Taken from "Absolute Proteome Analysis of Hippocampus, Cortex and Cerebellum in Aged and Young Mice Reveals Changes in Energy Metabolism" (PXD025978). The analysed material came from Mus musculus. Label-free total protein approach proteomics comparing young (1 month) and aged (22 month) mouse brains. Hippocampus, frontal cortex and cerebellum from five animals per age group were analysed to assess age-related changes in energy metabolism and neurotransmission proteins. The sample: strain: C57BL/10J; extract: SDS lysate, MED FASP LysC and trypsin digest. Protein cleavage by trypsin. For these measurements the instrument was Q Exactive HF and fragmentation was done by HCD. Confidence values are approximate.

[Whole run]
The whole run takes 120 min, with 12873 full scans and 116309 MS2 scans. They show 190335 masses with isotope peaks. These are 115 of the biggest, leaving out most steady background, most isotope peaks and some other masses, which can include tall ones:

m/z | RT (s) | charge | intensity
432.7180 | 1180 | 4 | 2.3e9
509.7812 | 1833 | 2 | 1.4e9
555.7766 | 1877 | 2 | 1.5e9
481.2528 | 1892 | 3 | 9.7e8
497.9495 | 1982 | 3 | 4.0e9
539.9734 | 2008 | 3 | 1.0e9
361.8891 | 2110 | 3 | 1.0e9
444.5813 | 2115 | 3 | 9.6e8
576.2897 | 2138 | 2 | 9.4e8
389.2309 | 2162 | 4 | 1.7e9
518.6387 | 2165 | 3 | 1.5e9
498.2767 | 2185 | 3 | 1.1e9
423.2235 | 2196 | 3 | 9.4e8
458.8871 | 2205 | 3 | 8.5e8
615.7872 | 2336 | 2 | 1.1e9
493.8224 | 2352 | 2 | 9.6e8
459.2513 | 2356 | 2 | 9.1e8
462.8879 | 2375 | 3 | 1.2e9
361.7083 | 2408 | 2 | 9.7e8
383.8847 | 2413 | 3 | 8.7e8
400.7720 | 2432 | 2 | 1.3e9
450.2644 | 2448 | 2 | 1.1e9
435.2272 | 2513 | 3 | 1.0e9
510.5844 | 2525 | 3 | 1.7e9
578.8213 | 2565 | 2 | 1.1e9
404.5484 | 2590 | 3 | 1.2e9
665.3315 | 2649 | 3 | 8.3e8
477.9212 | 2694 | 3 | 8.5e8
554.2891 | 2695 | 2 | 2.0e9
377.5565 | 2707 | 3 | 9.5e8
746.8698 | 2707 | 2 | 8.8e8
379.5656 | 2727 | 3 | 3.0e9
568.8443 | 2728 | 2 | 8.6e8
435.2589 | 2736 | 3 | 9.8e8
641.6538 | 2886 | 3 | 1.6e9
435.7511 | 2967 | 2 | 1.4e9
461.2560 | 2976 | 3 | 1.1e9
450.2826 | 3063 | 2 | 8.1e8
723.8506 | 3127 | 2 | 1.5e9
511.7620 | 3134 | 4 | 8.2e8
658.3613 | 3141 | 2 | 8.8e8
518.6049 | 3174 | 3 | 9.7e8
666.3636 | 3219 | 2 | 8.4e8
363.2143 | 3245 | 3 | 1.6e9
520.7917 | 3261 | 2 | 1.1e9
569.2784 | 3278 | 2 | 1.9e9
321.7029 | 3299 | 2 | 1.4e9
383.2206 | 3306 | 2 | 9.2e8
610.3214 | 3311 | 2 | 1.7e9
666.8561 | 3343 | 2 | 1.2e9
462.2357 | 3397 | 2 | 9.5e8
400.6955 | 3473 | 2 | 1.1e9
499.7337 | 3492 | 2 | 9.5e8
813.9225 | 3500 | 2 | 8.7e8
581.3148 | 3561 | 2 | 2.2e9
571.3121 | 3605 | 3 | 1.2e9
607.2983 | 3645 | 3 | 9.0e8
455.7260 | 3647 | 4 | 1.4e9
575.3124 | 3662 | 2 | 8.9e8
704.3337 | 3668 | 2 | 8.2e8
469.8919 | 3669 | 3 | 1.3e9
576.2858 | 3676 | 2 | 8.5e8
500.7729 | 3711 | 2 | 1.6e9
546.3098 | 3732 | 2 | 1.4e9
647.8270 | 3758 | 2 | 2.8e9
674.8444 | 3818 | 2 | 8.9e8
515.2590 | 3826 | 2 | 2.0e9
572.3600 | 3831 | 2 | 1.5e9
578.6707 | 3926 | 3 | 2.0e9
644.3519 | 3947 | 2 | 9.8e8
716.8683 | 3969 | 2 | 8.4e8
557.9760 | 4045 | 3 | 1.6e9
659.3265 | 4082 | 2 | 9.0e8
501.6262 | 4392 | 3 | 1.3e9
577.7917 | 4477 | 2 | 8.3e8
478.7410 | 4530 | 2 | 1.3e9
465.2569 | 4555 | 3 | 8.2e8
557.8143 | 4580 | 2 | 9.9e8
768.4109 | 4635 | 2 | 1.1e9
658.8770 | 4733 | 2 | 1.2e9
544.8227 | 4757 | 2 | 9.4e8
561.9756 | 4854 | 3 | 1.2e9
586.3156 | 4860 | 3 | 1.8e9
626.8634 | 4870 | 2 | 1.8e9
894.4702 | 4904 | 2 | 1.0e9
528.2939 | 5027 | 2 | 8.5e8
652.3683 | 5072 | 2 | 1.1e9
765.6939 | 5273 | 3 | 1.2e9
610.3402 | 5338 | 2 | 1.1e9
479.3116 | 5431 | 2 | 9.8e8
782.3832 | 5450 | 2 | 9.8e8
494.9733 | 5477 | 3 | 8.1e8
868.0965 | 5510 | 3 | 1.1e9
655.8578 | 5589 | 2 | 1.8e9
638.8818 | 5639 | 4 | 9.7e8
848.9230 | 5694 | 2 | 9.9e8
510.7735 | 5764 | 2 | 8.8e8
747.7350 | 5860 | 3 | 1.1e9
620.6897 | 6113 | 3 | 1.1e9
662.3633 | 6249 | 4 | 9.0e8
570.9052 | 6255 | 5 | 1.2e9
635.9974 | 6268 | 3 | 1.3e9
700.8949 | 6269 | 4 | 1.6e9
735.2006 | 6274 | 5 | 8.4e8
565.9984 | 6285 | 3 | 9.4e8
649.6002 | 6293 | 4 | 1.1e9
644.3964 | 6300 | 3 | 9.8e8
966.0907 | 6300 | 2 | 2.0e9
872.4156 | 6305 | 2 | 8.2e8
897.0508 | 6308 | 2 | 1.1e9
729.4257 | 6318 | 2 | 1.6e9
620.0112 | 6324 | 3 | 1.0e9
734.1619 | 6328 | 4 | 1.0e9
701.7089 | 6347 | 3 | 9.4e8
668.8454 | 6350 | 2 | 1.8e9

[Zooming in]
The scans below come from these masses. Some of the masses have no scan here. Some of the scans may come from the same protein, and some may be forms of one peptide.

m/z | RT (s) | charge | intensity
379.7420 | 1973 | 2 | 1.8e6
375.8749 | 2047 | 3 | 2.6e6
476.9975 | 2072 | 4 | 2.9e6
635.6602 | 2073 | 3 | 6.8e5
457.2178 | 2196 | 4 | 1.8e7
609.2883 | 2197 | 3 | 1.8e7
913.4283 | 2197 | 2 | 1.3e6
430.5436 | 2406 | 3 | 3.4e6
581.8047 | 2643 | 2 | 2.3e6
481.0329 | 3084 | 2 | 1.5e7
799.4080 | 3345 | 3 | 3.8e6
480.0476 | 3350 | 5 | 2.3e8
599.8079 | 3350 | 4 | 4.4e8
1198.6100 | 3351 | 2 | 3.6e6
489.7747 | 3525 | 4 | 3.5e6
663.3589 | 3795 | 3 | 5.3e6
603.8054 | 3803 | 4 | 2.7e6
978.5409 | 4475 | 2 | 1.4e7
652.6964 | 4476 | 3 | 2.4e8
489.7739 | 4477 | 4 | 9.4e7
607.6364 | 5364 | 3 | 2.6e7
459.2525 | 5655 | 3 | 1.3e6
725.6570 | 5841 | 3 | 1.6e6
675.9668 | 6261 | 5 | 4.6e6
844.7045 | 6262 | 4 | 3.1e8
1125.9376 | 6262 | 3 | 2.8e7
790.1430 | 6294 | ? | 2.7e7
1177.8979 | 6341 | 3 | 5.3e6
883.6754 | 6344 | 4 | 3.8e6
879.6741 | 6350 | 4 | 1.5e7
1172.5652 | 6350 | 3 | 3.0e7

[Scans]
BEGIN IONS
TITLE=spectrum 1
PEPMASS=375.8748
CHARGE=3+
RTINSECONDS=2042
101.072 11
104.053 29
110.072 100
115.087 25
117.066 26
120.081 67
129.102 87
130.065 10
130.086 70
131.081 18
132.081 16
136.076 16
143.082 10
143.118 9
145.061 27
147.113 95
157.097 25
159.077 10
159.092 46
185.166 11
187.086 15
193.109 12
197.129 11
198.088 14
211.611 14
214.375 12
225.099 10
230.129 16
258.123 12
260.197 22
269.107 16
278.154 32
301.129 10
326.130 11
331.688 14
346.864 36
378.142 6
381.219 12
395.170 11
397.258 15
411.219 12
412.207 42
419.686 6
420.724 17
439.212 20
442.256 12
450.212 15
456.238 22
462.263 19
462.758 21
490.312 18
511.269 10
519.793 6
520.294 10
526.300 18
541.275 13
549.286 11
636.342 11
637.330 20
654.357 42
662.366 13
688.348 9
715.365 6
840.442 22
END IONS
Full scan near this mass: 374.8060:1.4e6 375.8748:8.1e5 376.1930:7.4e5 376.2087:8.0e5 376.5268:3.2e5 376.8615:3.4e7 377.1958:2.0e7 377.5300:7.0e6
Ranked matches:
  SPQSHVLVMK - moderate
Protein: Sodium/potassium-transporting ATPase subunit alpha-2 (Atp1a2, Q6PIE5), if the peptide is right
Fragment ions: 147.11: y(1) | 278.15: y(2) | 490.31: y(4) | 519.79: y(9)++ | 346.86: y(9)+++ | 129.10: y(1)-H2O | 130.09: y(1)-NH3 | 462.26: y(8)-H2O++ | 462.76: y(8)-NH3++ | 511.27: y(9)-NH3++ | 157.10: a(2) | 450.21: internal PQSH | 662.37: internal PQSHVL | 101.07: Q immonium | 104.05: M immonium | 110.07: H immonium

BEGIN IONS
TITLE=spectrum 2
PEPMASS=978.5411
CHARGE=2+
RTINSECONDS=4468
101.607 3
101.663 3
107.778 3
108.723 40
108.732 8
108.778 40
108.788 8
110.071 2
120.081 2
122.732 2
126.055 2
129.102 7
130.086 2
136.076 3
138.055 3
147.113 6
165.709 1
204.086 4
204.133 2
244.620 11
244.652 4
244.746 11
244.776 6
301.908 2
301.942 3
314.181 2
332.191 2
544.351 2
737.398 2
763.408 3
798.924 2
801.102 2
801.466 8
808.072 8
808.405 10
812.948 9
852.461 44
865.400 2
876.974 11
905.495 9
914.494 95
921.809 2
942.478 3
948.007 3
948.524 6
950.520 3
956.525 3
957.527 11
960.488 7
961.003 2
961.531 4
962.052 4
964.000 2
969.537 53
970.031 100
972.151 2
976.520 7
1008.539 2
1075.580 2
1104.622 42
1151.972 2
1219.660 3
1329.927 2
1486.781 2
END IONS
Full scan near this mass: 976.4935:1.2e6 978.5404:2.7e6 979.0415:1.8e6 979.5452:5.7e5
Ranked matches:
  GAPERILDRCSTILVQGK - very strong
Protein: Sodium/potassium-transporting ATPase subunit alpha-2 (Atp1a2, Q6PIE5)
Fragment ions: 147.11: y(1) | 204.13: y(2) | 332.19: y(3) | 544.35: y(5) | 948.52: y(9) | 1104.62: y(10) | 1219.66: y(11) | 801.47: y(14)++ | 914.49: y(16)++ | 852.46: b(8) | 1008.54: b(9) | 763.41: b(14)++ | 812.95: b(15)++ | 876.97: b(16)++ | 905.50: b(17)++ | 129.10: y(1)-H2O | 130.09: y(1)-NH3 | 314.18: y(3)-H2O | 969.54: prec-H2O++ | 970.03: prec-NH3++

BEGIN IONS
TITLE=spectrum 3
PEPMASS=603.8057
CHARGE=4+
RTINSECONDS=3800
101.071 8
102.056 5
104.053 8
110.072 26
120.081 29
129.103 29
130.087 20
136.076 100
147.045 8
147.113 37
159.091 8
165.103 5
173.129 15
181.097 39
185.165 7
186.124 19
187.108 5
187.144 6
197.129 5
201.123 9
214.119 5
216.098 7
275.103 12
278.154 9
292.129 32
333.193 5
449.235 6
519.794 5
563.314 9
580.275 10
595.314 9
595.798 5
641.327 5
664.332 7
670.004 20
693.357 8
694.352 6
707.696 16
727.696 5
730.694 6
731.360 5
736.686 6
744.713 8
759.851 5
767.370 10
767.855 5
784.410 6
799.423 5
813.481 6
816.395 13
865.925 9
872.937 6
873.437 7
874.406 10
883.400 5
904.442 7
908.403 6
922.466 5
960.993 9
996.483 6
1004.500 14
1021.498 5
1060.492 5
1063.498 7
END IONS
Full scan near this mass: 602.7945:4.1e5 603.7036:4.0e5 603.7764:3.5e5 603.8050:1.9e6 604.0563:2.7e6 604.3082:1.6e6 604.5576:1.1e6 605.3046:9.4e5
Ranked matches:
  YQLSIH[Oxidation]EREDSPQSHVLVMK - very weak
Protein: Sodium/potassium-transporting ATPase subunit alpha-2 (Atp1a2, Q6PIE5), if the peptide is right
Fragment ions: 147.11: y(1) | 278.15: y(2) | 813.48: y(7) | 519.79: y(9)++ | 563.31: y(10)++ | 904.44: y(15)++ | 960.99: y(16)++ | 1004.50: y(17)++ | 670.00: y(17)+++ | 707.70: y(18)+++ | 292.13: b(2) | 129.10: y(1)-H2O | 130.09: y(1)-NH3 | 275.10: b(2)-NH3 | 173.13: internal LS-CO | 201.12: internal LS | 216.10: internal QS | 101.07: Q immonium | 102.06: E immonium | 104.05: M immonium | 110.07: H immonium | 136.08: Y immonium

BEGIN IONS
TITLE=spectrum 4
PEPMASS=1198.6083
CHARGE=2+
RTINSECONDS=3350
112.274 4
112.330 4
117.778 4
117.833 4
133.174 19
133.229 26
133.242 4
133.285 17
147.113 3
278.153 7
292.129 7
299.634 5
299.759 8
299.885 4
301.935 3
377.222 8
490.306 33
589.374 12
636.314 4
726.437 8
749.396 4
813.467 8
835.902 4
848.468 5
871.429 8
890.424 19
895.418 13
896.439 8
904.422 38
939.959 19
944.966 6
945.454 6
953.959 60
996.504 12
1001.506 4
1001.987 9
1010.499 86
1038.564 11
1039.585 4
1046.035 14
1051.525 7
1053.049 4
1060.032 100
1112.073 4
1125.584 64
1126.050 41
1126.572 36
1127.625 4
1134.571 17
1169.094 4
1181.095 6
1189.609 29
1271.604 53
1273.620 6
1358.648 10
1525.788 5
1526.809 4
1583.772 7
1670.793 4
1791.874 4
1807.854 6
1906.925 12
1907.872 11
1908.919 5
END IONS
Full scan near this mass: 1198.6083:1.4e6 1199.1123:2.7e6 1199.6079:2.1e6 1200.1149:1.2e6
Ranked matches:
  YQLSIHEREDSPQSHVLVMK - very strong
Protein: Sodium/potassium-transporting ATPase subunit alpha-2 (Atp1a2, Q6PIE5)
Fragment ions: 147.11: y(1) | 278.15: y(2) | 377.22: y(3) | 490.31: y(4) | 589.37: y(5) | 726.44: y(6) | 813.47: y(7) | 1038.56: y(9) | 1525.79: y(13) | 1791.87: y(15) | 896.44: y(15)++ | 996.50: y(17)++ | 1053.05: y(18)++ | 292.13: b(2) | 871.43: b(7) | 1271.60: b(10) | 636.31: b(10)++ | 1358.65: b(11) | 1583.77: b(13) | 1670.79: b(14) | 835.90: b(14)++ | 1807.85: b(15) | 904.42: b(15)++ | 1906.93: b(16) | 953.96: b(16)++ | 1010.50: b(17)++ | 1060.03: b(18)++ | 895.42: b(15)-H2O++ | 944.97: b(16)-H2O++ | 945.45: b(16)-NH3++ | 1001.51: b(17)-H2O++ | 1001.99: b(17)-NH3++ | 1051.53: b(18)-NH3++ | 1189.61: prec-H2O++

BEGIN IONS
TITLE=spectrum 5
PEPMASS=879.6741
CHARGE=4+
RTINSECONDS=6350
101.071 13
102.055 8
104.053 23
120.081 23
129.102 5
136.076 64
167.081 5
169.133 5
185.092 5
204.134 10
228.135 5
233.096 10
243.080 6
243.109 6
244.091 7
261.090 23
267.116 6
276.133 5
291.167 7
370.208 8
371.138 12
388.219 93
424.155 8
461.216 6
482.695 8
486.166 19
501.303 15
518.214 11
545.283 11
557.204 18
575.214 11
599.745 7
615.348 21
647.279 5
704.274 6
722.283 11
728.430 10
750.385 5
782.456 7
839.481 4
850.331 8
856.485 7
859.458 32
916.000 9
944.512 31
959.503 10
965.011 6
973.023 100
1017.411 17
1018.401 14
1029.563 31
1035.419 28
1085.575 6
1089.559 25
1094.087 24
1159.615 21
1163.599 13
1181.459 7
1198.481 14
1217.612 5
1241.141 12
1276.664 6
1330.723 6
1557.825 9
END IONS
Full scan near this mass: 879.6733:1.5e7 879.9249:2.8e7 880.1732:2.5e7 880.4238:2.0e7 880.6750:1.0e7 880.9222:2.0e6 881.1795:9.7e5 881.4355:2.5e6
Ranked matches:
  EMQDAFQNAYMELGGLGERVLGFCQLNLPSGK - very strong
Protein: Sodium/potassium-transporting ATPase subunit alpha-2 (Atp1a2, Q6PIE5)
Fragment ions: 204.13: y(2) | 291.17: y(3) | 388.22: y(4) | 501.30: y(5) | 615.35: y(6) | 728.43: y(7) | 856.49: y(8) | 959.50: y(9) | 1163.60: y(11) | 1276.66: y(12) | 859.46: y(16)++ | 916.00: y(17)++ | 944.51: y(18)++ | 973.02: y(19)++ | 1029.56: y(20)++ | 1094.09: y(21)++ | 1159.62: y(22)++ | 1241.14: y(23)++ | 261.09: b(2) | 575.21: b(5) | 722.28: b(6) | 1035.42: b(9) | 1198.48: b(10) | 129.10: y(1)-H2O | 370.21: y(4)-H2O | 1085.58: y(21)-NH3++ | 243.08: b(2)-H2O | 371.14: b(3)-H2O | 486.17: b(4)-H2O | 557.20: b(5)-H2O | 704.27: b(6)-H2O | 1017.41: b(9)-H2O | 1018.40: b(9)-NH3 | 1181.46: b(10)-NH3 | 102.06: a(1) | 233.10: a(2) | 167.08: internal PS-H2O | 185.09: internal PS | 228.14: internal LN | 243.11: internal QN | 244.09: internal QD | 276.13: internal FQ | 424.16: internal YME | 461.22: internal AFQN | 101.07: Q immonium | 104.05: M immonium | 120.08: F immonium | 136.08: Y immonium

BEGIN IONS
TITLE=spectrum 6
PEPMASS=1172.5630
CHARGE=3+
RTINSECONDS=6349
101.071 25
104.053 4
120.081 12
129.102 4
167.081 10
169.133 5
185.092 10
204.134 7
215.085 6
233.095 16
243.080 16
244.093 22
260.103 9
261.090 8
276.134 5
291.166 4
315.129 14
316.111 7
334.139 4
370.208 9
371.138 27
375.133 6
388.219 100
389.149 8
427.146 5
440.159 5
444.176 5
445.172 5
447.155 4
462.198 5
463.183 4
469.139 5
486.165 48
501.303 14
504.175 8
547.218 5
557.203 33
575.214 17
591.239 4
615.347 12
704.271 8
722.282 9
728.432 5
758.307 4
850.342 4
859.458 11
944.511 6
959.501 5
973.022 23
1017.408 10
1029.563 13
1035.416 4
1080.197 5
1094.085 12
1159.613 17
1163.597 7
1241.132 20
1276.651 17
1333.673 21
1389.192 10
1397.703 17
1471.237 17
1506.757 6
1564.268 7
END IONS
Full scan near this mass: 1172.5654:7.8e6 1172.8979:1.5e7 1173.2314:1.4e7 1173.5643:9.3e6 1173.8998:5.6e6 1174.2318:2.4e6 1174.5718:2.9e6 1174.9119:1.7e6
The same neutral mass as scan 5, at another charge and at about the same time. Recurring here: scan 5's y(11), y(16)++, y(18)++, y(19)++, y(20)++, y(21)++, y(22)++ and y(23)++.
Ranked matches:
  EMQDAFQNAYMELGGLGERVLGFCQLNLPSGK - very strong
Protein: Sodium/potassium-transporting ATPase subunit alpha-2 (Atp1a2, Q6PIE5)
Fragment ions: 204.13: y(2) | 291.17: y(3) | 388.22: y(4) | 501.30: y(5) | 615.35: y(6) | 728.43: y(7) | 959.50: y(9) | 1163.60: y(11) | 859.46: y(16)++ | 944.51: y(18)++ | 973.02: y(19)++ | 1029.56: y(20)++ | 1094.09: y(21)++ | 1159.61: y(22)++ | 1241.13: y(23)++ | 1333.67: y(25)++ | 1397.70: y(26)++ | 1471.24: y(27)++ | 1506.76: y(28)++ | 1564.27: y(29)++ | 261.09: b(2) | 389.15: b(3) | 504.18: b(4) | 575.21: b(5) | 722.28: b(6) | 850.34: b(7) | 1035.42: b(9) | 129.10: y(1)-H2O | 370.21: y(4)-H2O | 1389.19: y(26)-NH3++ | 243.08: b(2)-H2O | 371.14: b(3)-H2O | 486.17: b(4)-H2O | 557.20: b(5)-H2O | 704.27: b(6)-H2O | 1017.41: b(9)-H2O | 233.10: a(2) | 547.22: a(5) | 167.08: internal PS-H2O | 185.09: internal PS | 244.09: internal QD | 276.13: internal FQ | 315.13: internal QDA | 334.14: internal DAF | 375.13: internal MQD | 462.20: internal QDAF | 101.07: Q immonium | 104.05: M immonium | 120.08: F immonium

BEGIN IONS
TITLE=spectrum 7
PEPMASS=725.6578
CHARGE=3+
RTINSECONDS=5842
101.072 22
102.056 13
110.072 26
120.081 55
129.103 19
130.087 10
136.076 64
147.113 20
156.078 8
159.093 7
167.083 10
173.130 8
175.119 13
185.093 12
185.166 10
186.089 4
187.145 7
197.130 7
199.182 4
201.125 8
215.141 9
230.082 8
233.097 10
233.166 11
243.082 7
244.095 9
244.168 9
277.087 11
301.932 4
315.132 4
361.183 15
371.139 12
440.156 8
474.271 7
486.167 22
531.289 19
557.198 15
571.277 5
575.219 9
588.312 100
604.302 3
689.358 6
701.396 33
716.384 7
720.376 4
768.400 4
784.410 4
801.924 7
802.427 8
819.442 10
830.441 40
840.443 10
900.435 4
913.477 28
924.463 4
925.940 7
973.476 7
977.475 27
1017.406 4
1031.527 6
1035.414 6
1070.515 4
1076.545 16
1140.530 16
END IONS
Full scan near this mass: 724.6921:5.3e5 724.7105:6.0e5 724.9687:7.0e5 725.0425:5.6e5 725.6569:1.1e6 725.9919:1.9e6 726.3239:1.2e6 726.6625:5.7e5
Ranked matches:
  EMQDAFQNAYM[Oxidation]ELGGLGER - very strong
Protein: Sodium/potassium-transporting ATPase subunit alpha-2 (Atp1a2, Q6PIE5)
Fragment ions: 175.12: y(1) | 361.18: y(3) | 474.27: y(4) | 531.29: y(5) | 588.31: y(6) | 701.40: y(7) | 830.44: y(8) | 977.48: y(9) | 1140.53: y(10) | 575.22: b(5) | 1035.41: b(9) | 571.28: y(6)-NH3 | 913.48: y(9)-CH4SO | 1076.55: y(10)-CH4SO | 243.08: b(2)-H2O | 371.14: b(3)-H2O | 486.17: b(4)-H2O | 557.20: b(5)-H2O | 1017.41: b(9)-H2O | 102.06: a(1) | 233.10: a(2) | 186.09: internal NA | 244.10: internal QD | 277.09: internal M[Oxidation]E | 315.13: internal QDA | 101.07: Q immonium | 120.08: F immonium | 136.08: Y immonium

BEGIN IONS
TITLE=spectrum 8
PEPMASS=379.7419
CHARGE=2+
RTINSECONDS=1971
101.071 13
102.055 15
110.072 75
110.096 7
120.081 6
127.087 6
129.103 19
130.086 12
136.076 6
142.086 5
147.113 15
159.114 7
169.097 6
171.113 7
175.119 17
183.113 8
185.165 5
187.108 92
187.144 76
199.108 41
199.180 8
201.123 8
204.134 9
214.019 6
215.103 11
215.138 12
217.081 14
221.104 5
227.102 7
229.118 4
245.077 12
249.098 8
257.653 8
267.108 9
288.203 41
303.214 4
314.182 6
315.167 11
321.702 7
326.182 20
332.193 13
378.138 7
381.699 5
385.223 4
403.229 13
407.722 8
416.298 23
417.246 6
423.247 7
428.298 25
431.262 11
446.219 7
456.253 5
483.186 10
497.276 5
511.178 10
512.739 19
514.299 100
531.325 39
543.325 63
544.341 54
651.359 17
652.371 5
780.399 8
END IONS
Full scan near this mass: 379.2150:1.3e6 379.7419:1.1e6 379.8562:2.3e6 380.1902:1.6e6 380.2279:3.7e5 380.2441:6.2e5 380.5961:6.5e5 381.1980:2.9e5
Relative to scan 2, this peptide measures about 1197.60 Da lighter. The peaks in common include scan 2's y(1), y(2), y(3) and y(5).
Ranked matches:
  TILVQGK - very strong
Protein: Sodium/potassium-transporting ATPase subunit alpha-2 (Atp1a2, Q6PIE5)
Fragment ions: 147.11: y(1) | 204.13: y(2) | 332.19: y(3) | 431.26: y(4) | 544.34: y(5) | 215.14: b(2) | 129.10: y(1)-H2O | 130.09: y(1)-NH3 | 187.11: y(2)-NH3 | 314.18: y(3)-H2O | 315.17: y(3)-NH3 | 187.14: a(2) | 101.07: Q immonium

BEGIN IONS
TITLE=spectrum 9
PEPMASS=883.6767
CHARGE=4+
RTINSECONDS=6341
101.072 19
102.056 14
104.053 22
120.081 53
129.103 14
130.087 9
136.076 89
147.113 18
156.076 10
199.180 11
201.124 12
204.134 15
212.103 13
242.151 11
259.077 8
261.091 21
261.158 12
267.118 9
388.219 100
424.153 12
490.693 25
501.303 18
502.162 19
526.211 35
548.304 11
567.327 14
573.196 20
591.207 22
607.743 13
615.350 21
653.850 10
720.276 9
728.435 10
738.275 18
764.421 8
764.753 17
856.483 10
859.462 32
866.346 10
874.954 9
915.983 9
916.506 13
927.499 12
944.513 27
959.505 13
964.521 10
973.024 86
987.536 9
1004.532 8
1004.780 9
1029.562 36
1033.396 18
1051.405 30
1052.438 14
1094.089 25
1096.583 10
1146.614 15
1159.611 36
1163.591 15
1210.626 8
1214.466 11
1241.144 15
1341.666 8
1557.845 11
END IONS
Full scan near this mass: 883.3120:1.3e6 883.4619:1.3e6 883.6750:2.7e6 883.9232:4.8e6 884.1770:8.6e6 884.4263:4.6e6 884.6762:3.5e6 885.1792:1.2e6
Relative to scan 5, the neutral mass is about 16.01 Da heavier. Shared peaks include that scan's y(16)++, y(17)++, y(18)++, y(19)++, y(20)++, y(21)++, y(22)++ and y(23)++. Shifted by that mass: scan 5's b(10) to 1214.47.
Ranked matches:
  EM[Oxidation]QDAFQNAYMELGGLGERVLGFCQLNLPSGK - very strong
Protein: Sodium/potassium-transporting ATPase subunit alpha-2 (Atp1a2, Q6PIE5)
Fragment ions: 147.11: y(1) | 204.13: y(2) | 388.22: y(4) | 501.30: y(5) | 615.35: y(6) | 728.44: y(7) | 856.48: y(8) | 959.51: y(9) | 1163.59: y(11) | 859.46: y(16)++ | 915.98: y(17)++ | 944.51: y(18)++ | 973.02: y(19)++ | 1029.56: y(20)++ | 1094.09: y(21)++ | 1159.61: y(22)++ | 1241.14: y(23)++ | 591.21: b(5) | 738.28: b(6) | 866.35: b(7) | 1051.41: b(9) | 1214.47: b(10) | 129.10: y(1)-H2O | 130.09: y(1)-NH3 | 242.15: y(5)-H2O++ | 964.52: y(19)-NH3++ | 259.08: b(2)-H2O | 502.16: b(4)-H2O | 573.20: b(5)-H2O | 720.28: b(6)-H2O | 1033.40: b(9)-H2O | 102.06: a(1) | 261.09: internal ME | 424.15: internal YME | 101.07: Q immonium | 104.05: M immonium | 120.08: F immonium | 136.08: Y immonium

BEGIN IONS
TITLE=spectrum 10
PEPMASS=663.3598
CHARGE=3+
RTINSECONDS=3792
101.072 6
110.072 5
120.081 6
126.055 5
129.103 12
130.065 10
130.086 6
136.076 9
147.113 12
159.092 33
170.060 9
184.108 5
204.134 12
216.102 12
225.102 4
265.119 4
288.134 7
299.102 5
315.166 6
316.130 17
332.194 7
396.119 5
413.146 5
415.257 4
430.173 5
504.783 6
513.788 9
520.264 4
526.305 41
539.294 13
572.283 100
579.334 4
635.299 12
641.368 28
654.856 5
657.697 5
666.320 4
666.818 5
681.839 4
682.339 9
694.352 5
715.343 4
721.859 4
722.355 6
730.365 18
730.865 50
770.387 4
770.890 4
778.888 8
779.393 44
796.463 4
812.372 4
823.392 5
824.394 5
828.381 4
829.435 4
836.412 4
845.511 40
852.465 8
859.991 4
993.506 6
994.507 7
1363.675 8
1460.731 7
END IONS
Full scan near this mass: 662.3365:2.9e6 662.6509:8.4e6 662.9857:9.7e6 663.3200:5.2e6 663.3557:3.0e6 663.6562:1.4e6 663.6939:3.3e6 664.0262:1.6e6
Ranked matches:
  GAPERILDRC[Dioxidation]STILVQGK - weak
Protein: Sodium/potassium-transporting ATPase subunit alpha-2 (Atp1a2, Q6PIE5), if the peptide is right
Fragment ions: 147.11: y(1) | 204.13: y(2) | 332.19: y(3) | 845.51: y(8) | 852.47: b(8) | 504.78: b(9)++ | 572.28: b(10)++ | 666.32: b(12)++ | 129.10: y(1)-H2O | 130.09: y(1)-NH3 | 315.17: y(3)-NH3 | 770.89: b(14)-NH3++ | 101.07: a(2) | 415.26: internal STIL | 666.82: b(12)++ isotope

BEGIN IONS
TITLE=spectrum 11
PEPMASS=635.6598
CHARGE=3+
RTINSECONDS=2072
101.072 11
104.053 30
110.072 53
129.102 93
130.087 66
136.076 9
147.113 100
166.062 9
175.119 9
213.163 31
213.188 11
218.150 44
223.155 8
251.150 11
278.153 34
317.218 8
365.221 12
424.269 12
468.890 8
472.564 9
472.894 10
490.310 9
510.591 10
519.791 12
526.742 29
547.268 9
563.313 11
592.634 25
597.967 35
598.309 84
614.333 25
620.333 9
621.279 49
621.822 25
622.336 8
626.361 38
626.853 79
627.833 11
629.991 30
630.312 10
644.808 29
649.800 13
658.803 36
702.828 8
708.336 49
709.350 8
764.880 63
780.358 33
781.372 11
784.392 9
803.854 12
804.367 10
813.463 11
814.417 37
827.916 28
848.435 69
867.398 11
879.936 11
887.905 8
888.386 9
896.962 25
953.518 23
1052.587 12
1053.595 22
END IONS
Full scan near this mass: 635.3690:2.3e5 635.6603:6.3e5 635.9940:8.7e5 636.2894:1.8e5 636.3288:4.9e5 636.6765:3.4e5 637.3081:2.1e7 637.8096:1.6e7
Compared with scan 4, the neutral mass is about 491.24 Da lighter. Shared peaks include that scan's y(1), y(2), y(4) and y(7). Moved by the same mass, divided by the ion's charge: scan 4's b(10) to 780.36 (b(6) here), b(11) to 867.40 (b(7) here), b(15)++ to 658.80 (b(11)++ here), b(16)++ to 708.34 (b(12)++ here), b(17)++ to 764.88 (b(13)++ here).
Ranked matches:
  IHEREDSPQSHVLVMK - very strong
Protein: Sodium/potassium-transporting ATPase subunit alpha-2 (Atp1a2, Q6PIE5)
Fragment ions: 147.11: y(1) | 278.15: y(2) | 490.31: y(4) | 813.46: y(7) | 519.79: y(9)++ | 563.31: y(10)++ | 827.92: y(14)++ | 597.97: y(15)+++ | 251.15: b(2) | 780.36: b(6) | 867.40: b(7) | 658.80: b(11)++ | 708.34: b(12)++ | 764.88: b(13)++ | 814.42: b(14)++ | 879.94: b(15)++ | 129.10: y(1)-H2O | 130.09: y(1)-NH3 | 649.80: b(11)-H2O++ | 223.16: a(2) | 629.99: prec-NH3+++ | 101.07: Q immonium | 104.05: M immonium | 110.07: H immonium

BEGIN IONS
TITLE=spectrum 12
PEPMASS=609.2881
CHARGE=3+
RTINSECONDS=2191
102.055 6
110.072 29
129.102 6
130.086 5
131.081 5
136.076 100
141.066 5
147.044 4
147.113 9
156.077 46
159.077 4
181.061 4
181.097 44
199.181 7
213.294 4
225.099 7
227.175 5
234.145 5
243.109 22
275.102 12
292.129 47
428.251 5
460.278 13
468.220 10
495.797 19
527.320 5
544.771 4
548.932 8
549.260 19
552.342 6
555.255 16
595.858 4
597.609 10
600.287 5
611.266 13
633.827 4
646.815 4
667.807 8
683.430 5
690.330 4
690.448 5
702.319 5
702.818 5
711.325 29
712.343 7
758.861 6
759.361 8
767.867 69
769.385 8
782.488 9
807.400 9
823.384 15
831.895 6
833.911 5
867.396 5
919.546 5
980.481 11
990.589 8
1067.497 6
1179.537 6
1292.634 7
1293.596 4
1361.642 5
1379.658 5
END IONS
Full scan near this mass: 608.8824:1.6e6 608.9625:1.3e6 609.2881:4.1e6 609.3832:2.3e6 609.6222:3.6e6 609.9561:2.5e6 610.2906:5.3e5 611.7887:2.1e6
Against scan 4, this peptide measures about 570.36 Da lighter. Shared peaks include that scan's b(2). Moved by the same mass, divided by the ion's charge: that scan's y(6) to 156.08 (y(1) here), y(7) to 243.11 (y(2) here), y(15)++ to 611.27 (y(10)++ here), y(17)++ to 711.33 (y(12)++ here), y(18)++ to 767.87 (y(13)++ here).
Ranked matches:
  YQLSIHEREDSPQSH - very strong
Protein: Sodium/potassium-transporting ATPase subunit alpha-2 (Atp1a2, Q6PIE5)
Fragment ions: 156.08: y(1) | 243.11: y(2) | 468.22: y(4) | 555.26: y(5) | 611.27: y(10)++ | 667.81: y(11)++ | 711.33: y(12)++ | 767.87: y(13)++ | 831.90: y(14)++ | 292.13: b(2) | 225.10: y(2)-H2O | 702.32: y(12)-H2O++ | 758.86: y(13)-H2O++ | 823.38: y(14)-NH3++ | 275.10: b(2)-NH3 | 102.06: E immonium | 110.07: H immonium | 136.08: Y immonium | 702.82: y(12)-H2O++ isotope | 759.36: y(13)-H2O++ isotope

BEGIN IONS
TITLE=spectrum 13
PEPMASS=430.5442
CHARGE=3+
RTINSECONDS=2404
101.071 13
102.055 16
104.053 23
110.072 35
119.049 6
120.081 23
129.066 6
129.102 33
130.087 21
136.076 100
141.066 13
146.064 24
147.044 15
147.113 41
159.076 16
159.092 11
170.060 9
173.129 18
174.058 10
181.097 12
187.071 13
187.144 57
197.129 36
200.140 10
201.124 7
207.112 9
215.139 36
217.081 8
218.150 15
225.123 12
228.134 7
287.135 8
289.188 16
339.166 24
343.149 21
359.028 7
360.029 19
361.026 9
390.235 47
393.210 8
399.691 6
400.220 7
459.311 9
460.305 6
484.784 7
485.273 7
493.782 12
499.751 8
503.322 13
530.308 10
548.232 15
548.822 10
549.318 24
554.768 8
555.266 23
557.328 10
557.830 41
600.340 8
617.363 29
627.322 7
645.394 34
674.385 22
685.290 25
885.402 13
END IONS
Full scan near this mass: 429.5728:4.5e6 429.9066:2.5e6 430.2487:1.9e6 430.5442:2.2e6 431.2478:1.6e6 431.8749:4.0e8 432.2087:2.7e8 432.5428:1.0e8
Compared with scan 12, this peptide measures about 536.23 Da lighter. Shifted by that mass, divided by the ion's charge: scan 12's y(10)++ to 343.15 (y(5)++ here), y(11)++ to 399.69 (y(6)++ here), y(13)++ to 499.75 (y(8)++ here).
Ranked matches:
  YQLSIHERED - moderate
Protein: Sodium/potassium-transporting ATPase subunit alpha-2 (Atp1a2, Q6PIE5), if the peptide is right
Fragment ions: 548.23: y(4) | 685.29: y(5) | 343.15: y(5)++ | 399.69: y(6)++ | 885.40: y(7) | 499.75: y(8)++ | 554.77: y(9)-H2O++ | 555.27: y(9)-NH3++ | 101.07: Q immonium | 102.06: E immonium | 110.07: H immonium | 136.08: Y immonium

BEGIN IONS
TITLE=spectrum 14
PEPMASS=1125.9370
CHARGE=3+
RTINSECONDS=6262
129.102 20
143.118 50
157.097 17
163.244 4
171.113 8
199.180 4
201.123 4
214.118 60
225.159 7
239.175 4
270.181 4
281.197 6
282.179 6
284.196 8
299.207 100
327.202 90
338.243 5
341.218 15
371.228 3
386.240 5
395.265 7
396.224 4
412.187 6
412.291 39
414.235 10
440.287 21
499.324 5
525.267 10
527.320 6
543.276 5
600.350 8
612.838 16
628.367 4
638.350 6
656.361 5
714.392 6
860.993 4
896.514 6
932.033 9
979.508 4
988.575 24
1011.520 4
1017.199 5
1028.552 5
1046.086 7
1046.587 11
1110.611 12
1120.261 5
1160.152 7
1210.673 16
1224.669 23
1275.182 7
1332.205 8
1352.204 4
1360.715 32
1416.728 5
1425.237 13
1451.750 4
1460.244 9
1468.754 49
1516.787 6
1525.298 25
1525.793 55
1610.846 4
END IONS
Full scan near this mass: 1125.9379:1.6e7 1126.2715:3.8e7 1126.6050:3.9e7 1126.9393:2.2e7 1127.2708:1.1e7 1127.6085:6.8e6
Ranked matches:
  GVGIISEGNETVEDIAARLNIPVSQVNPREAK - very strong
Protein: Sodium/potassium-transporting ATPase subunit alpha-2 (Atp1a2, Q6PIE5)
Fragment ions: 600.35: y(5) | 714.39: y(6) | 1028.55: y(9) | 1224.67: y(11) | 612.84: y(11)++ | 860.99: y(15)++ | 896.51: y(16)++ | 932.03: y(17)++ | 988.58: y(18)++ | 1046.09: y(19)++ | 1110.61: y(20)++ | 1160.15: y(21)++ | 1210.67: y(22)++ | 1275.18: y(23)++ | 1332.21: y(24)++ | 1360.72: y(25)++ | 1425.24: y(26)++ | 1468.75: y(27)++ | 1525.30: y(28)++ | 157.10: b(2) | 214.12: b(3) | 327.20: b(4) | 440.29: b(5) | 527.32: b(6) | 656.36: b(7) | 201.12: y(2)-NH3 | 1011.52: y(9)-NH3 | 1352.20: y(25)-NH3++ | 1416.73: y(26)-NH3++ | 1460.24: y(27)-NH3++ | 1516.79: y(28)-NH3++ | 638.35: b(7)-H2O | 129.10: a(2) | 299.21: a(4) | 412.29: a(5) | 499.32: a(6) | 628.37: a(7) | 1120.26: prec-NH3+++ | 143.12: internal GI-CO | 171.11: internal GI | 270.18: internal VGI | 284.20: internal GII | 341.22: internal LNI | 371.23: internal GIIS | 414.24: internal VSQV | 1046.59: y(19)++ isotope | 1525.79: y(28)++ isotope

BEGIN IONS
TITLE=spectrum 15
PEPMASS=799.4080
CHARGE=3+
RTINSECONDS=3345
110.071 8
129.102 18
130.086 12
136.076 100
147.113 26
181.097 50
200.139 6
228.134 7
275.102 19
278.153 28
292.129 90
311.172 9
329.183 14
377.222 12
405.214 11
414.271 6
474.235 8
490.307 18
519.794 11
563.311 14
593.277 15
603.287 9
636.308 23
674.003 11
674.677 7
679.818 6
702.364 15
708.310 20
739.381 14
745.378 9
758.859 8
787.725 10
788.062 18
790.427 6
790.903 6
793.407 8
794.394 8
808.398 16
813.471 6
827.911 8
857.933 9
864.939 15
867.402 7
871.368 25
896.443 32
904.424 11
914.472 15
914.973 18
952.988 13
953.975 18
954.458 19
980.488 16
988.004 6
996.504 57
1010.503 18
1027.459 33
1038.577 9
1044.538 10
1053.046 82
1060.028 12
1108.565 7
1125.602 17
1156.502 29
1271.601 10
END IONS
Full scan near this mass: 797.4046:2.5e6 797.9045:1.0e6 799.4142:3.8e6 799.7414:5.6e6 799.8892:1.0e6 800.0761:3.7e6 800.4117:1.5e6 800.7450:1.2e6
The same neutral mass as scan 4, in a different charge state and at about the same time. The peaks in common include scan 4's y(2), y(3), y(4), y(7), y(9), y(15)++, y(17)++ and y(18)++.
Ranked matches:
  YQLSIHEREDSPQSHVLVMK - very strong
Protein: Sodium/potassium-transporting ATPase subunit alpha-2 (Atp1a2, Q6PIE5)
Fragment ions: 147.11: y(1) | 278.15: y(2) | 377.22: y(3) | 490.31: y(4) | 813.47: y(7) | 1038.58: y(9) | 519.79: y(9)++ | 1125.60: y(10) | 563.31: y(10)++ | 827.91: y(14)++ | 896.44: y(15)++ | 952.99: y(16)++ | 996.50: y(17)++ | 1053.05: y(18)++ | 702.36: y(18)+++ | 292.13: b(2) | 405.21: b(3) | 1271.60: b(10) | 636.31: b(10)++ | 679.82: b(11)++ | 904.42: b(15)++ | 1010.50: b(17)++ | 1060.03: b(18)++ | 129.10: y(1)-H2O | 130.09: y(1)-NH3 | 1044.54: y(18)-NH3++ | 275.10: b(2)-NH3 | 474.24: b(4)-H2O | 793.41: prec-H2O+++ | 311.17: internal QLS-H2O | 329.18: internal QLS | 110.07: H immonium | 136.08: Y immonium

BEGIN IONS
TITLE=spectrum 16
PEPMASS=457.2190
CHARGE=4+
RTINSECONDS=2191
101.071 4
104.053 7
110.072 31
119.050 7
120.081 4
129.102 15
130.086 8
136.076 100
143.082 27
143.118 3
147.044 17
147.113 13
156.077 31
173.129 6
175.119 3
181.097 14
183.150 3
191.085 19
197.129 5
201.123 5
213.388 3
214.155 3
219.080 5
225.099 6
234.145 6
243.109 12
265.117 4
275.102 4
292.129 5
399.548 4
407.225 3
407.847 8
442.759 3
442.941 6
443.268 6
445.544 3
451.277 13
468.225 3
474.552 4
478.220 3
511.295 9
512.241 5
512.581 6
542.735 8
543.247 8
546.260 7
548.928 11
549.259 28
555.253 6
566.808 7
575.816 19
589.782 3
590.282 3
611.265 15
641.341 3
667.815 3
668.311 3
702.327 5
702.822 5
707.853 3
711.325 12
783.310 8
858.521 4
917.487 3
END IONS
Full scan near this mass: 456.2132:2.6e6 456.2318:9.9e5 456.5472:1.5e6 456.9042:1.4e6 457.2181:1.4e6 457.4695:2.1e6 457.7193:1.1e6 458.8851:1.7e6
The same neutral mass as scan 12, at another charge and at about the same time. Shared peaks include scan 12's b(2), y(1), y(2), y(4), y(5), y(10)++, y(11)++ and y(12)++.
Ranked matches:
  YQLSIHEREDSPQSH - very strong
Protein: Sodium/potassium-transporting ATPase subunit alpha-2 (Atp1a2, Q6PIE5)
Fragment ions: 156.08: y(1) | 243.11: y(2) | 468.23: y(4) | 555.25: y(5) | 478.22: y(8)++ | 542.74: y(9)++ | 611.27: y(10)++ | 407.85: y(10)+++ | 667.82: y(11)++ | 445.54: y(11)+++ | 711.33: y(12)++ | 474.55: y(12)+++ | 512.24: y(13)+++ | 292.13: b(2) | 225.10: y(2)-H2O | 702.33: y(12)-H2O++ | 275.10: b(2)-NH3 | 173.13: internal LS-CO | 201.12: internal LS | 101.07: Q immonium | 110.07: H immonium | 136.08: Y immonium | 668.31: y(11)++ isotope | 702.82: y(12)-H2O++ isotope

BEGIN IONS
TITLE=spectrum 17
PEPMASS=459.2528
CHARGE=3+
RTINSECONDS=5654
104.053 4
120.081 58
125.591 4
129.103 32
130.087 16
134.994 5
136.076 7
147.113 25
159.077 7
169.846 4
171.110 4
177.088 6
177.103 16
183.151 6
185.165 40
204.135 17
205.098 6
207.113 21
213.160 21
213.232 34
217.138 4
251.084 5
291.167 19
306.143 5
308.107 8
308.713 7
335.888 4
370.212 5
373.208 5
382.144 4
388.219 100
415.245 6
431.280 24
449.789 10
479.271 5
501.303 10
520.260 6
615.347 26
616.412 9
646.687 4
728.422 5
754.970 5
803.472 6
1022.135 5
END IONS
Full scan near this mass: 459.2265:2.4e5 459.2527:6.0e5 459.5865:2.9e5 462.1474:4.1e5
Compared with scan 6, the neutral mass is about 2139.93 Da lighter. Recurring here: that scan's y(2), y(3), y(4), y(5) and y(6).
Ranked matches:
  VLGFCQLNLPSGK - very strong
Protein: Sodium/potassium-transporting ATPase subunit alpha-2 (Atp1a2, Q6PIE5)
Fragment ions: 147.11: y(1) | 204.14: y(2) | 291.17: y(3) | 388.22: y(4) | 501.30: y(5) | 615.35: y(6) | 213.16: b(2) | 520.26: b(5) | 129.10: y(1)-H2O | 130.09: y(1)-NH3 | 370.21: y(4)-H2O | 185.17: a(2) | 177.10: internal GF-CO | 205.10: internal GF | 251.08: internal FC | 308.11: internal GFC | 120.08: F immonium

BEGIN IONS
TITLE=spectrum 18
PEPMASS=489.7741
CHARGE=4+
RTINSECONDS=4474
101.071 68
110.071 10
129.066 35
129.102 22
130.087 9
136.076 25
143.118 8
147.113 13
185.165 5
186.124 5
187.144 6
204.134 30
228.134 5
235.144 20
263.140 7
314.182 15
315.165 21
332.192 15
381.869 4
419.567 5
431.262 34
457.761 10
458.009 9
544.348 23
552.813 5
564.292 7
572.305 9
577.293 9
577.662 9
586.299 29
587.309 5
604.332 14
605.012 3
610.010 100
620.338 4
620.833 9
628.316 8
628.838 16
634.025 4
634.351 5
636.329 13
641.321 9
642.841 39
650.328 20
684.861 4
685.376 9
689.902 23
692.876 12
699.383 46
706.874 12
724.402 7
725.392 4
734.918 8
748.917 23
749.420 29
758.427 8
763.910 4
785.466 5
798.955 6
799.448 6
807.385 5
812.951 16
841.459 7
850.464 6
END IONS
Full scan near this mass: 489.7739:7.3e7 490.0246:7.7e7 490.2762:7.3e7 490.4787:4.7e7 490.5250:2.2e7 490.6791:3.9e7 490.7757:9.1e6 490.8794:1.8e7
The same neutral mass as scan 2, in a different charge state and at about the same time. The peaks in common include that scan's b(15)++, y(1), y(2), y(3) and y(5).
Ranked matches:
  GAPERILDRCSTILVQGK - very strong
Protein: Sodium/potassium-transporting ATPase subunit alpha-2 (Atp1a2, Q6PIE5)
Fragment ions: 147.11: y(1) | 204.13: y(2) | 332.19: y(3) | 431.26: y(4) | 544.35: y(5) | 552.81: y(10)++ | 577.66: y(15)+++ | 610.01: y(16)+++ | 457.76: y(16)++++ | 129.07: b(2) | 650.33: b(12)++ | 706.87: b(13)++ | 812.95: b(15)++ | 129.10: y(1)-H2O | 130.09: y(1)-NH3 | 186.12: y(2)-H2O | 314.18: y(3)-H2O | 315.17: y(3)-NH3 | 641.32: b(12)-H2O++ | 101.07: a(2) | 228.13: internal VQ | 724.40: internal PERILD | 458.01: y(16)++++ isotope

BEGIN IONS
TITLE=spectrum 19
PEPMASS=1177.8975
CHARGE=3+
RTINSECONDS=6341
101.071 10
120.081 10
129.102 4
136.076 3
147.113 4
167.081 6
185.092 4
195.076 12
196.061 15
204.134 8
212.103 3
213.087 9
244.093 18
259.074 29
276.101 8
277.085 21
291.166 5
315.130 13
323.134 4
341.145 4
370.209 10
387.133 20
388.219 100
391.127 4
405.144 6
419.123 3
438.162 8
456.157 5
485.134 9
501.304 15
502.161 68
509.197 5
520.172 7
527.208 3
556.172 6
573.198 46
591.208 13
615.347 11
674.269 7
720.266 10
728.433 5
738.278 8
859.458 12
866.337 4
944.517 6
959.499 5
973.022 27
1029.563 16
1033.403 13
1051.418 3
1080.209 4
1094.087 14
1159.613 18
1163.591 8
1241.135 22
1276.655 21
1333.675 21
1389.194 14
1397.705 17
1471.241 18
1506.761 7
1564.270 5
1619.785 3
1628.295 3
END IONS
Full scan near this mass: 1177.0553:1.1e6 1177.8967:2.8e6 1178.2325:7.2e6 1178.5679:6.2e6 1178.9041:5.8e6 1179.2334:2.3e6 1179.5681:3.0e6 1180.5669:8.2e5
The same neutral mass as scan 9, at another charge and at about the same time. Shared peaks include scan 9's y(11), y(16)++, y(18)++, y(19)++, y(20)++, y(21)++, y(22)++ and y(23)++.
Ranked matches:
  EM[Oxidation]QDAFQNAYMELGGLGERVLGFCQLNLPSGK - very strong
Protein: Sodium/potassium-transporting ATPase subunit alpha-2 (Atp1a2, Q6PIE5)
Fragment ions: 147.11: y(1) | 204.13: y(2) | 291.17: y(3) | 388.22: y(4) | 501.30: y(5) | 615.35: y(6) | 728.43: y(7) | 959.50: y(9) | 1163.59: y(11) | 859.46: y(16)++ | 944.52: y(18)++ | 973.02: y(19)++ | 1029.56: y(20)++ | 1094.09: y(21)++ | 1159.61: y(22)++ | 1241.14: y(23)++ | 1333.68: y(25)++ | 1397.71: y(26)++ | 1471.24: y(27)++ | 1506.76: y(28)++ | 1564.27: y(29)++ | 1628.30: y(30)++ | 277.09: b(2) | 405.14: b(3) | 520.17: b(4) | 591.21: b(5) | 738.28: b(6) | 866.34: b(7) | 1051.42: b(9) | 129.10: y(1)-H2O | 370.21: y(4)-H2O | 1389.19: y(26)-NH3++ | 1619.79: y(30)-NH3++ | 213.09: b(2)-CH4SO | 259.07: b(2)-H2O | 341.15: b(3)-CH4SO | 387.13: b(3)-H2O | 502.16: b(4)-H2O | 527.21: b(5)-CH4SO | 573.20: b(5)-H2O | 720.27: b(6)-H2O | 1033.40: b(9)-H2O | 167.08: internal PS-H2O | 185.09: internal PS | 244.09: internal QD | 276.10: internal M[Oxidation]Q | 315.13: internal QDA | 391.13: internal M[Oxidation]QD | 101.07: Q immonium | 120.08: F immonium | 136.08: Y immonium

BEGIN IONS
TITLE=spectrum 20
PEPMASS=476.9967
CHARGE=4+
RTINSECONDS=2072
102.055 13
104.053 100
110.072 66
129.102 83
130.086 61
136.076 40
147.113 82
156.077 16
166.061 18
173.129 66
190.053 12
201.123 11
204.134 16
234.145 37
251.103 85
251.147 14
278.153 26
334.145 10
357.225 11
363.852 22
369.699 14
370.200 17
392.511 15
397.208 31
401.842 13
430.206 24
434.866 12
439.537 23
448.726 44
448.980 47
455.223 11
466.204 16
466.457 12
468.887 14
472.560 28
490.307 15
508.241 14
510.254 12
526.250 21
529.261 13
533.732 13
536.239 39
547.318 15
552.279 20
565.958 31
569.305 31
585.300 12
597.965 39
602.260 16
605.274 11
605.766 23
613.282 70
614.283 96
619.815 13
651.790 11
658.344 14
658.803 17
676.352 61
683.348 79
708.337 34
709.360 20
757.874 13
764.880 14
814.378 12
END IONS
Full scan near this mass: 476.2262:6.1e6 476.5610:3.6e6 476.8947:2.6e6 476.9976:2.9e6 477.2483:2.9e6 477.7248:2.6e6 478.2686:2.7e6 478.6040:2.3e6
Same neutral mass as scan 11, at another charge and at about the same time. Recurring here: that scan's b(2), b(11)++, b(12)++, b(13)++, y(1), y(2), y(4) and y(15)+++.
Ranked matches:
  IHEREDSPQSHVLVMK - moderate
Protein: Sodium/potassium-transporting ATPase subunit alpha-2 (Atp1a2, Q6PIE5), if the peptide is right
Fragment ions: 147.11: y(1) | 278.15: y(2) | 490.31: y(4) | 552.28: y(14)+++ | 597.97: y(15)+++ | 448.73: y(15)++++ | 251.15: b(2) | 658.80: b(11)++ | 439.54: b(11)+++ | 708.34: b(12)++ | 472.56: b(12)+++ | 764.88: b(13)++ | 510.25: b(13)+++ | 129.10: y(1)-H2O | 130.09: y(1)-NH3 | 102.06: E immonium | 104.05: M immonium | 110.07: H immonium | 448.98: y(15)++++ isotope

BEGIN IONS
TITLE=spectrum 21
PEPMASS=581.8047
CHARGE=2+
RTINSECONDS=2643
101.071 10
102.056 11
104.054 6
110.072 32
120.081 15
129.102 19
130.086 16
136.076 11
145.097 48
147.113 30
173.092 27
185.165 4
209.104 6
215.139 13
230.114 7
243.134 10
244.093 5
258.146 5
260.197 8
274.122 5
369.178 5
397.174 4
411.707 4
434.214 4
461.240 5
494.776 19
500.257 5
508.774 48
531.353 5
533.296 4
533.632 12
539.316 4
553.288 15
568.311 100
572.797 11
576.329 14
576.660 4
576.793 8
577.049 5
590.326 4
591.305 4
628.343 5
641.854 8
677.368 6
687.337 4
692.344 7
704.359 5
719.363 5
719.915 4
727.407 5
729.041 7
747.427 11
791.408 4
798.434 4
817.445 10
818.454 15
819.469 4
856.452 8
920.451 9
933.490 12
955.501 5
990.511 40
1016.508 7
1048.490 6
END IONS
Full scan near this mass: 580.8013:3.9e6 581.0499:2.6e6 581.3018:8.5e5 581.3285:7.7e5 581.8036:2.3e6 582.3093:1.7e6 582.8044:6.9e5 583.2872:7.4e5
Ranked matches:
  TAGDASESALLK - very strong
Protein: Sodium/potassium-transporting ATPase subunit alpha-2 (Atp1a2, Q6PIE5)
Fragment ions: 147.11: y(1) | 260.20: y(2) | 531.35: y(5) | 747.43: y(7) | 818.45: y(8) | 933.49: y(9) | 990.51: y(10) | 173.09: b(2) | 230.11: b(3) | 129.10: y(1)-H2O | 130.09: y(1)-NH3 | 145.10: a(2) | 572.80: prec-H2O++ | 244.09: internal AGD | 102.06: E immonium

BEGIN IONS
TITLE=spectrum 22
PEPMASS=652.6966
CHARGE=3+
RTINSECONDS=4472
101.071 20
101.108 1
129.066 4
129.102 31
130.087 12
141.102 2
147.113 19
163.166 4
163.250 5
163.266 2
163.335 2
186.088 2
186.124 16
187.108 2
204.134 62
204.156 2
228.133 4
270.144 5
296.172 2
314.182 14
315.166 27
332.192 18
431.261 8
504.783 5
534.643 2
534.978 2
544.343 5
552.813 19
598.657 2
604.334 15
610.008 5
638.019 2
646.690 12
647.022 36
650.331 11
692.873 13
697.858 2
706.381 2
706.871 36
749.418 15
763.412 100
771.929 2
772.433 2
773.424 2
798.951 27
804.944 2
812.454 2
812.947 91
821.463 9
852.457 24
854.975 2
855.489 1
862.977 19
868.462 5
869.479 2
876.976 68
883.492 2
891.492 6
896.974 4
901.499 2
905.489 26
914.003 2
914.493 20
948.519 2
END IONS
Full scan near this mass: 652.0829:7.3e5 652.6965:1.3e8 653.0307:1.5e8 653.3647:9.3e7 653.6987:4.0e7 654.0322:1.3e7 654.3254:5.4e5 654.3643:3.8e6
The same neutral mass as scan 2, at another charge and at about the same time. Recurring here: scan 2's b(15)++, b(16)++, b(17)++, y(1), y(2), y(3), y(5) and y(9).
Ranked matches:
  GAPERILDRCSTILVQGK - very strong
Protein: Sodium/potassium-transporting ATPase subunit alpha-2 (Atp1a2, Q6PIE5)
Fragment ions: 147.11: y(1) | 204.13: y(2) | 332.19: y(3) | 431.26: y(4) | 544.34: y(5) | 948.52: y(9) | 552.81: y(10)++ | 610.01: y(16)+++ | 129.07: b(2) | 852.46: b(8) | 504.78: b(9)++ | 650.33: b(12)++ | 706.87: b(13)++ | 763.41: b(14)++ | 812.95: b(15)++ | 876.98: b(16)++ | 905.49: b(17)++ | 129.10: y(1)-H2O | 130.09: y(1)-NH3 | 186.12: y(2)-H2O | 187.11: y(2)-NH3 | 314.18: y(3)-H2O | 315.17: y(3)-NH3 | 697.86: b(13)-H2O++ | 868.46: b(16)-NH3++ | 896.97: b(17)-NH3++ | 101.07: a(2) | 646.69: prec-H2O+++ | 647.02: prec-NH3+++ | 186.09: internal QG | 228.13: internal VQ | 101.11: K immonium

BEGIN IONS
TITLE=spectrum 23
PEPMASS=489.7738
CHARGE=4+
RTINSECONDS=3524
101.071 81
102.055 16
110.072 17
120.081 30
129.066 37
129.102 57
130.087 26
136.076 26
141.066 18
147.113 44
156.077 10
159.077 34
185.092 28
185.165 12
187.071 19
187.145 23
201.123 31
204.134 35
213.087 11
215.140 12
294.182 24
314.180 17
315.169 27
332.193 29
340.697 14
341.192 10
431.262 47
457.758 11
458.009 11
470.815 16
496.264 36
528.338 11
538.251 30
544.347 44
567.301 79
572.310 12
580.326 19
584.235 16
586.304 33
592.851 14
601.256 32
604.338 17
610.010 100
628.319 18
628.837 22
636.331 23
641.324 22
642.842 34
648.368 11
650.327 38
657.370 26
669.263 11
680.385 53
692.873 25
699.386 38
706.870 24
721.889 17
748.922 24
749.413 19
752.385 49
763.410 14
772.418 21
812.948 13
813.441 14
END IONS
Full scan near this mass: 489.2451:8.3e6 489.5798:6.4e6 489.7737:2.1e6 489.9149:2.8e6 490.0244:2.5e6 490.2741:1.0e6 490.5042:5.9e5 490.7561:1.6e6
The same precursor as scan 18, but 16 min earlier. Recurring here: scan 18's b(15)++, y(1), y(2), y(3), y(4), y(5), y(16)+++ and y(16)++++.
Ranked matches:
  GAPERILDRCSTILVQGK - strong
Protein: Sodium/potassium-transporting ATPase subunit alpha-2 (Atp1a2, Q6PIE5)
Fragment ions: 147.11: y(1) | 204.13: y(2) | 332.19: y(3) | 431.26: y(4) | 544.35: y(5) | 610.01: y(16)+++ | 457.76: y(16)++++ | 129.07: b(2) | 650.33: b(12)++ | 706.87: b(13)++ | 763.41: b(14)++ | 812.95: b(15)++ | 129.10: y(1)-H2O | 130.09: y(1)-NH3 | 314.18: y(3)-H2O | 315.17: y(3)-NH3 | 641.32: b(12)-H2O++ | 101.07: a(2) | 102.06: E immonium | 458.01: y(16)++++ isotope

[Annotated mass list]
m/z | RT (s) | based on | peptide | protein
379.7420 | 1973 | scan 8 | TILVQGK | Atp1a2
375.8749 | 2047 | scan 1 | SPQSHVLVMK (uncertain) | Atp1a2, if the peptide is right
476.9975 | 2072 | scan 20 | IHEREDSPQSHVLVMK (uncertain) | Atp1a2, if the peptide is right
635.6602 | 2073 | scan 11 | IHEREDSPQSHVLVMK | Atp1a2
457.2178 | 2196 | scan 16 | YQLSIHEREDSPQSH | Atp1a2
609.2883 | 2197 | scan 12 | YQLSIHEREDSPQSH | Atp1a2
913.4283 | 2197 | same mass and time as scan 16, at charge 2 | YQLSIHEREDSPQSH | Atp1a2
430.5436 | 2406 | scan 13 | YQLSIHERED (uncertain) | Atp1a2, if the peptide is right
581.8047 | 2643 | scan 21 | TAGDASESALLK | Atp1a2
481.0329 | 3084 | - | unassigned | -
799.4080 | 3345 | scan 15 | YQLSIHEREDSPQSHVLVMK | Atp1a2
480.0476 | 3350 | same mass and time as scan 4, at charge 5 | YQLSIHEREDSPQSHVLVMK | Atp1a2
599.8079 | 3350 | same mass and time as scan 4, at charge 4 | YQLSIHEREDSPQSHVLVMK | Atp1a2
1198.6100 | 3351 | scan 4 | YQLSIHEREDSPQSHVLVMK | Atp1a2
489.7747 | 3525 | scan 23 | GAPERILDRCSTILVQGK | Atp1a2
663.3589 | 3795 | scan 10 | GAPERILDRC[Dioxidation]STILVQGK (only a guess) | Atp1a2, if the peptide is right
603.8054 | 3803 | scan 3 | YQLSIH[Oxidation]EREDSPQSHVLVMK (only a guess) | Atp1a2, if the peptide is right
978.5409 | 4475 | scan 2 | GAPERILDRCSTILVQGK | Atp1a2
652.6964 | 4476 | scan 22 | GAPERILDRCSTILVQGK | Atp1a2
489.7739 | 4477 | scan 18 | GAPERILDRCSTILVQGK | Atp1a2
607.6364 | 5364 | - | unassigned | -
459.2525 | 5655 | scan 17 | VLGFCQLNLPSGK | Atp1a2
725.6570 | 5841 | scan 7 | EMQDAFQNAYM[Oxidation]ELGGLGER | Atp1a2
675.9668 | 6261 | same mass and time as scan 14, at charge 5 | GVGIISEGNETVEDIAARLNIPVSQVNPREAK | Atp1a2
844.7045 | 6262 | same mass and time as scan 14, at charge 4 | GVGIISEGNETVEDIAARLNIPVSQVNPREAK | Atp1a2
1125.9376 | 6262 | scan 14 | GVGIISEGNETVEDIAARLNIPVSQVNPREAK | Atp1a2
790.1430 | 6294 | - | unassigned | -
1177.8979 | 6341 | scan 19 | EM[Oxidation]QDAFQNAYMELGGLGERVLGFCQLNLPSGK | Atp1a2
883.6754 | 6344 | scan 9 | EM[Oxidation]QDAFQNAYMELGGLGERVLGFCQLNLPSGK | Atp1a2
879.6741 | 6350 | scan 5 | EMQDAFQNAYMELGGLGERVLGFCQLNLPSGK | Atp1a2
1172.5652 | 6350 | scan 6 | EMQDAFQNAYMELGGLGERVLGFCQLNLPSGK | Atp1a2

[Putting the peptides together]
- Scans 2, 4, 5, 6, 7, 8, 9, 11, 12, 14, 15, 16, 17, 18, 19, 21, 22 and 23: 10 peptides of Sodium/potassium-transporting ATPase subunit alpha-2 (Atp1a2, Q6PIE5). These scans cover residues 445-456, 486-523, 530-561 and 627-658 of its 1020 residues. Scans 1, 3, 10, 13 and 20 may belong here too.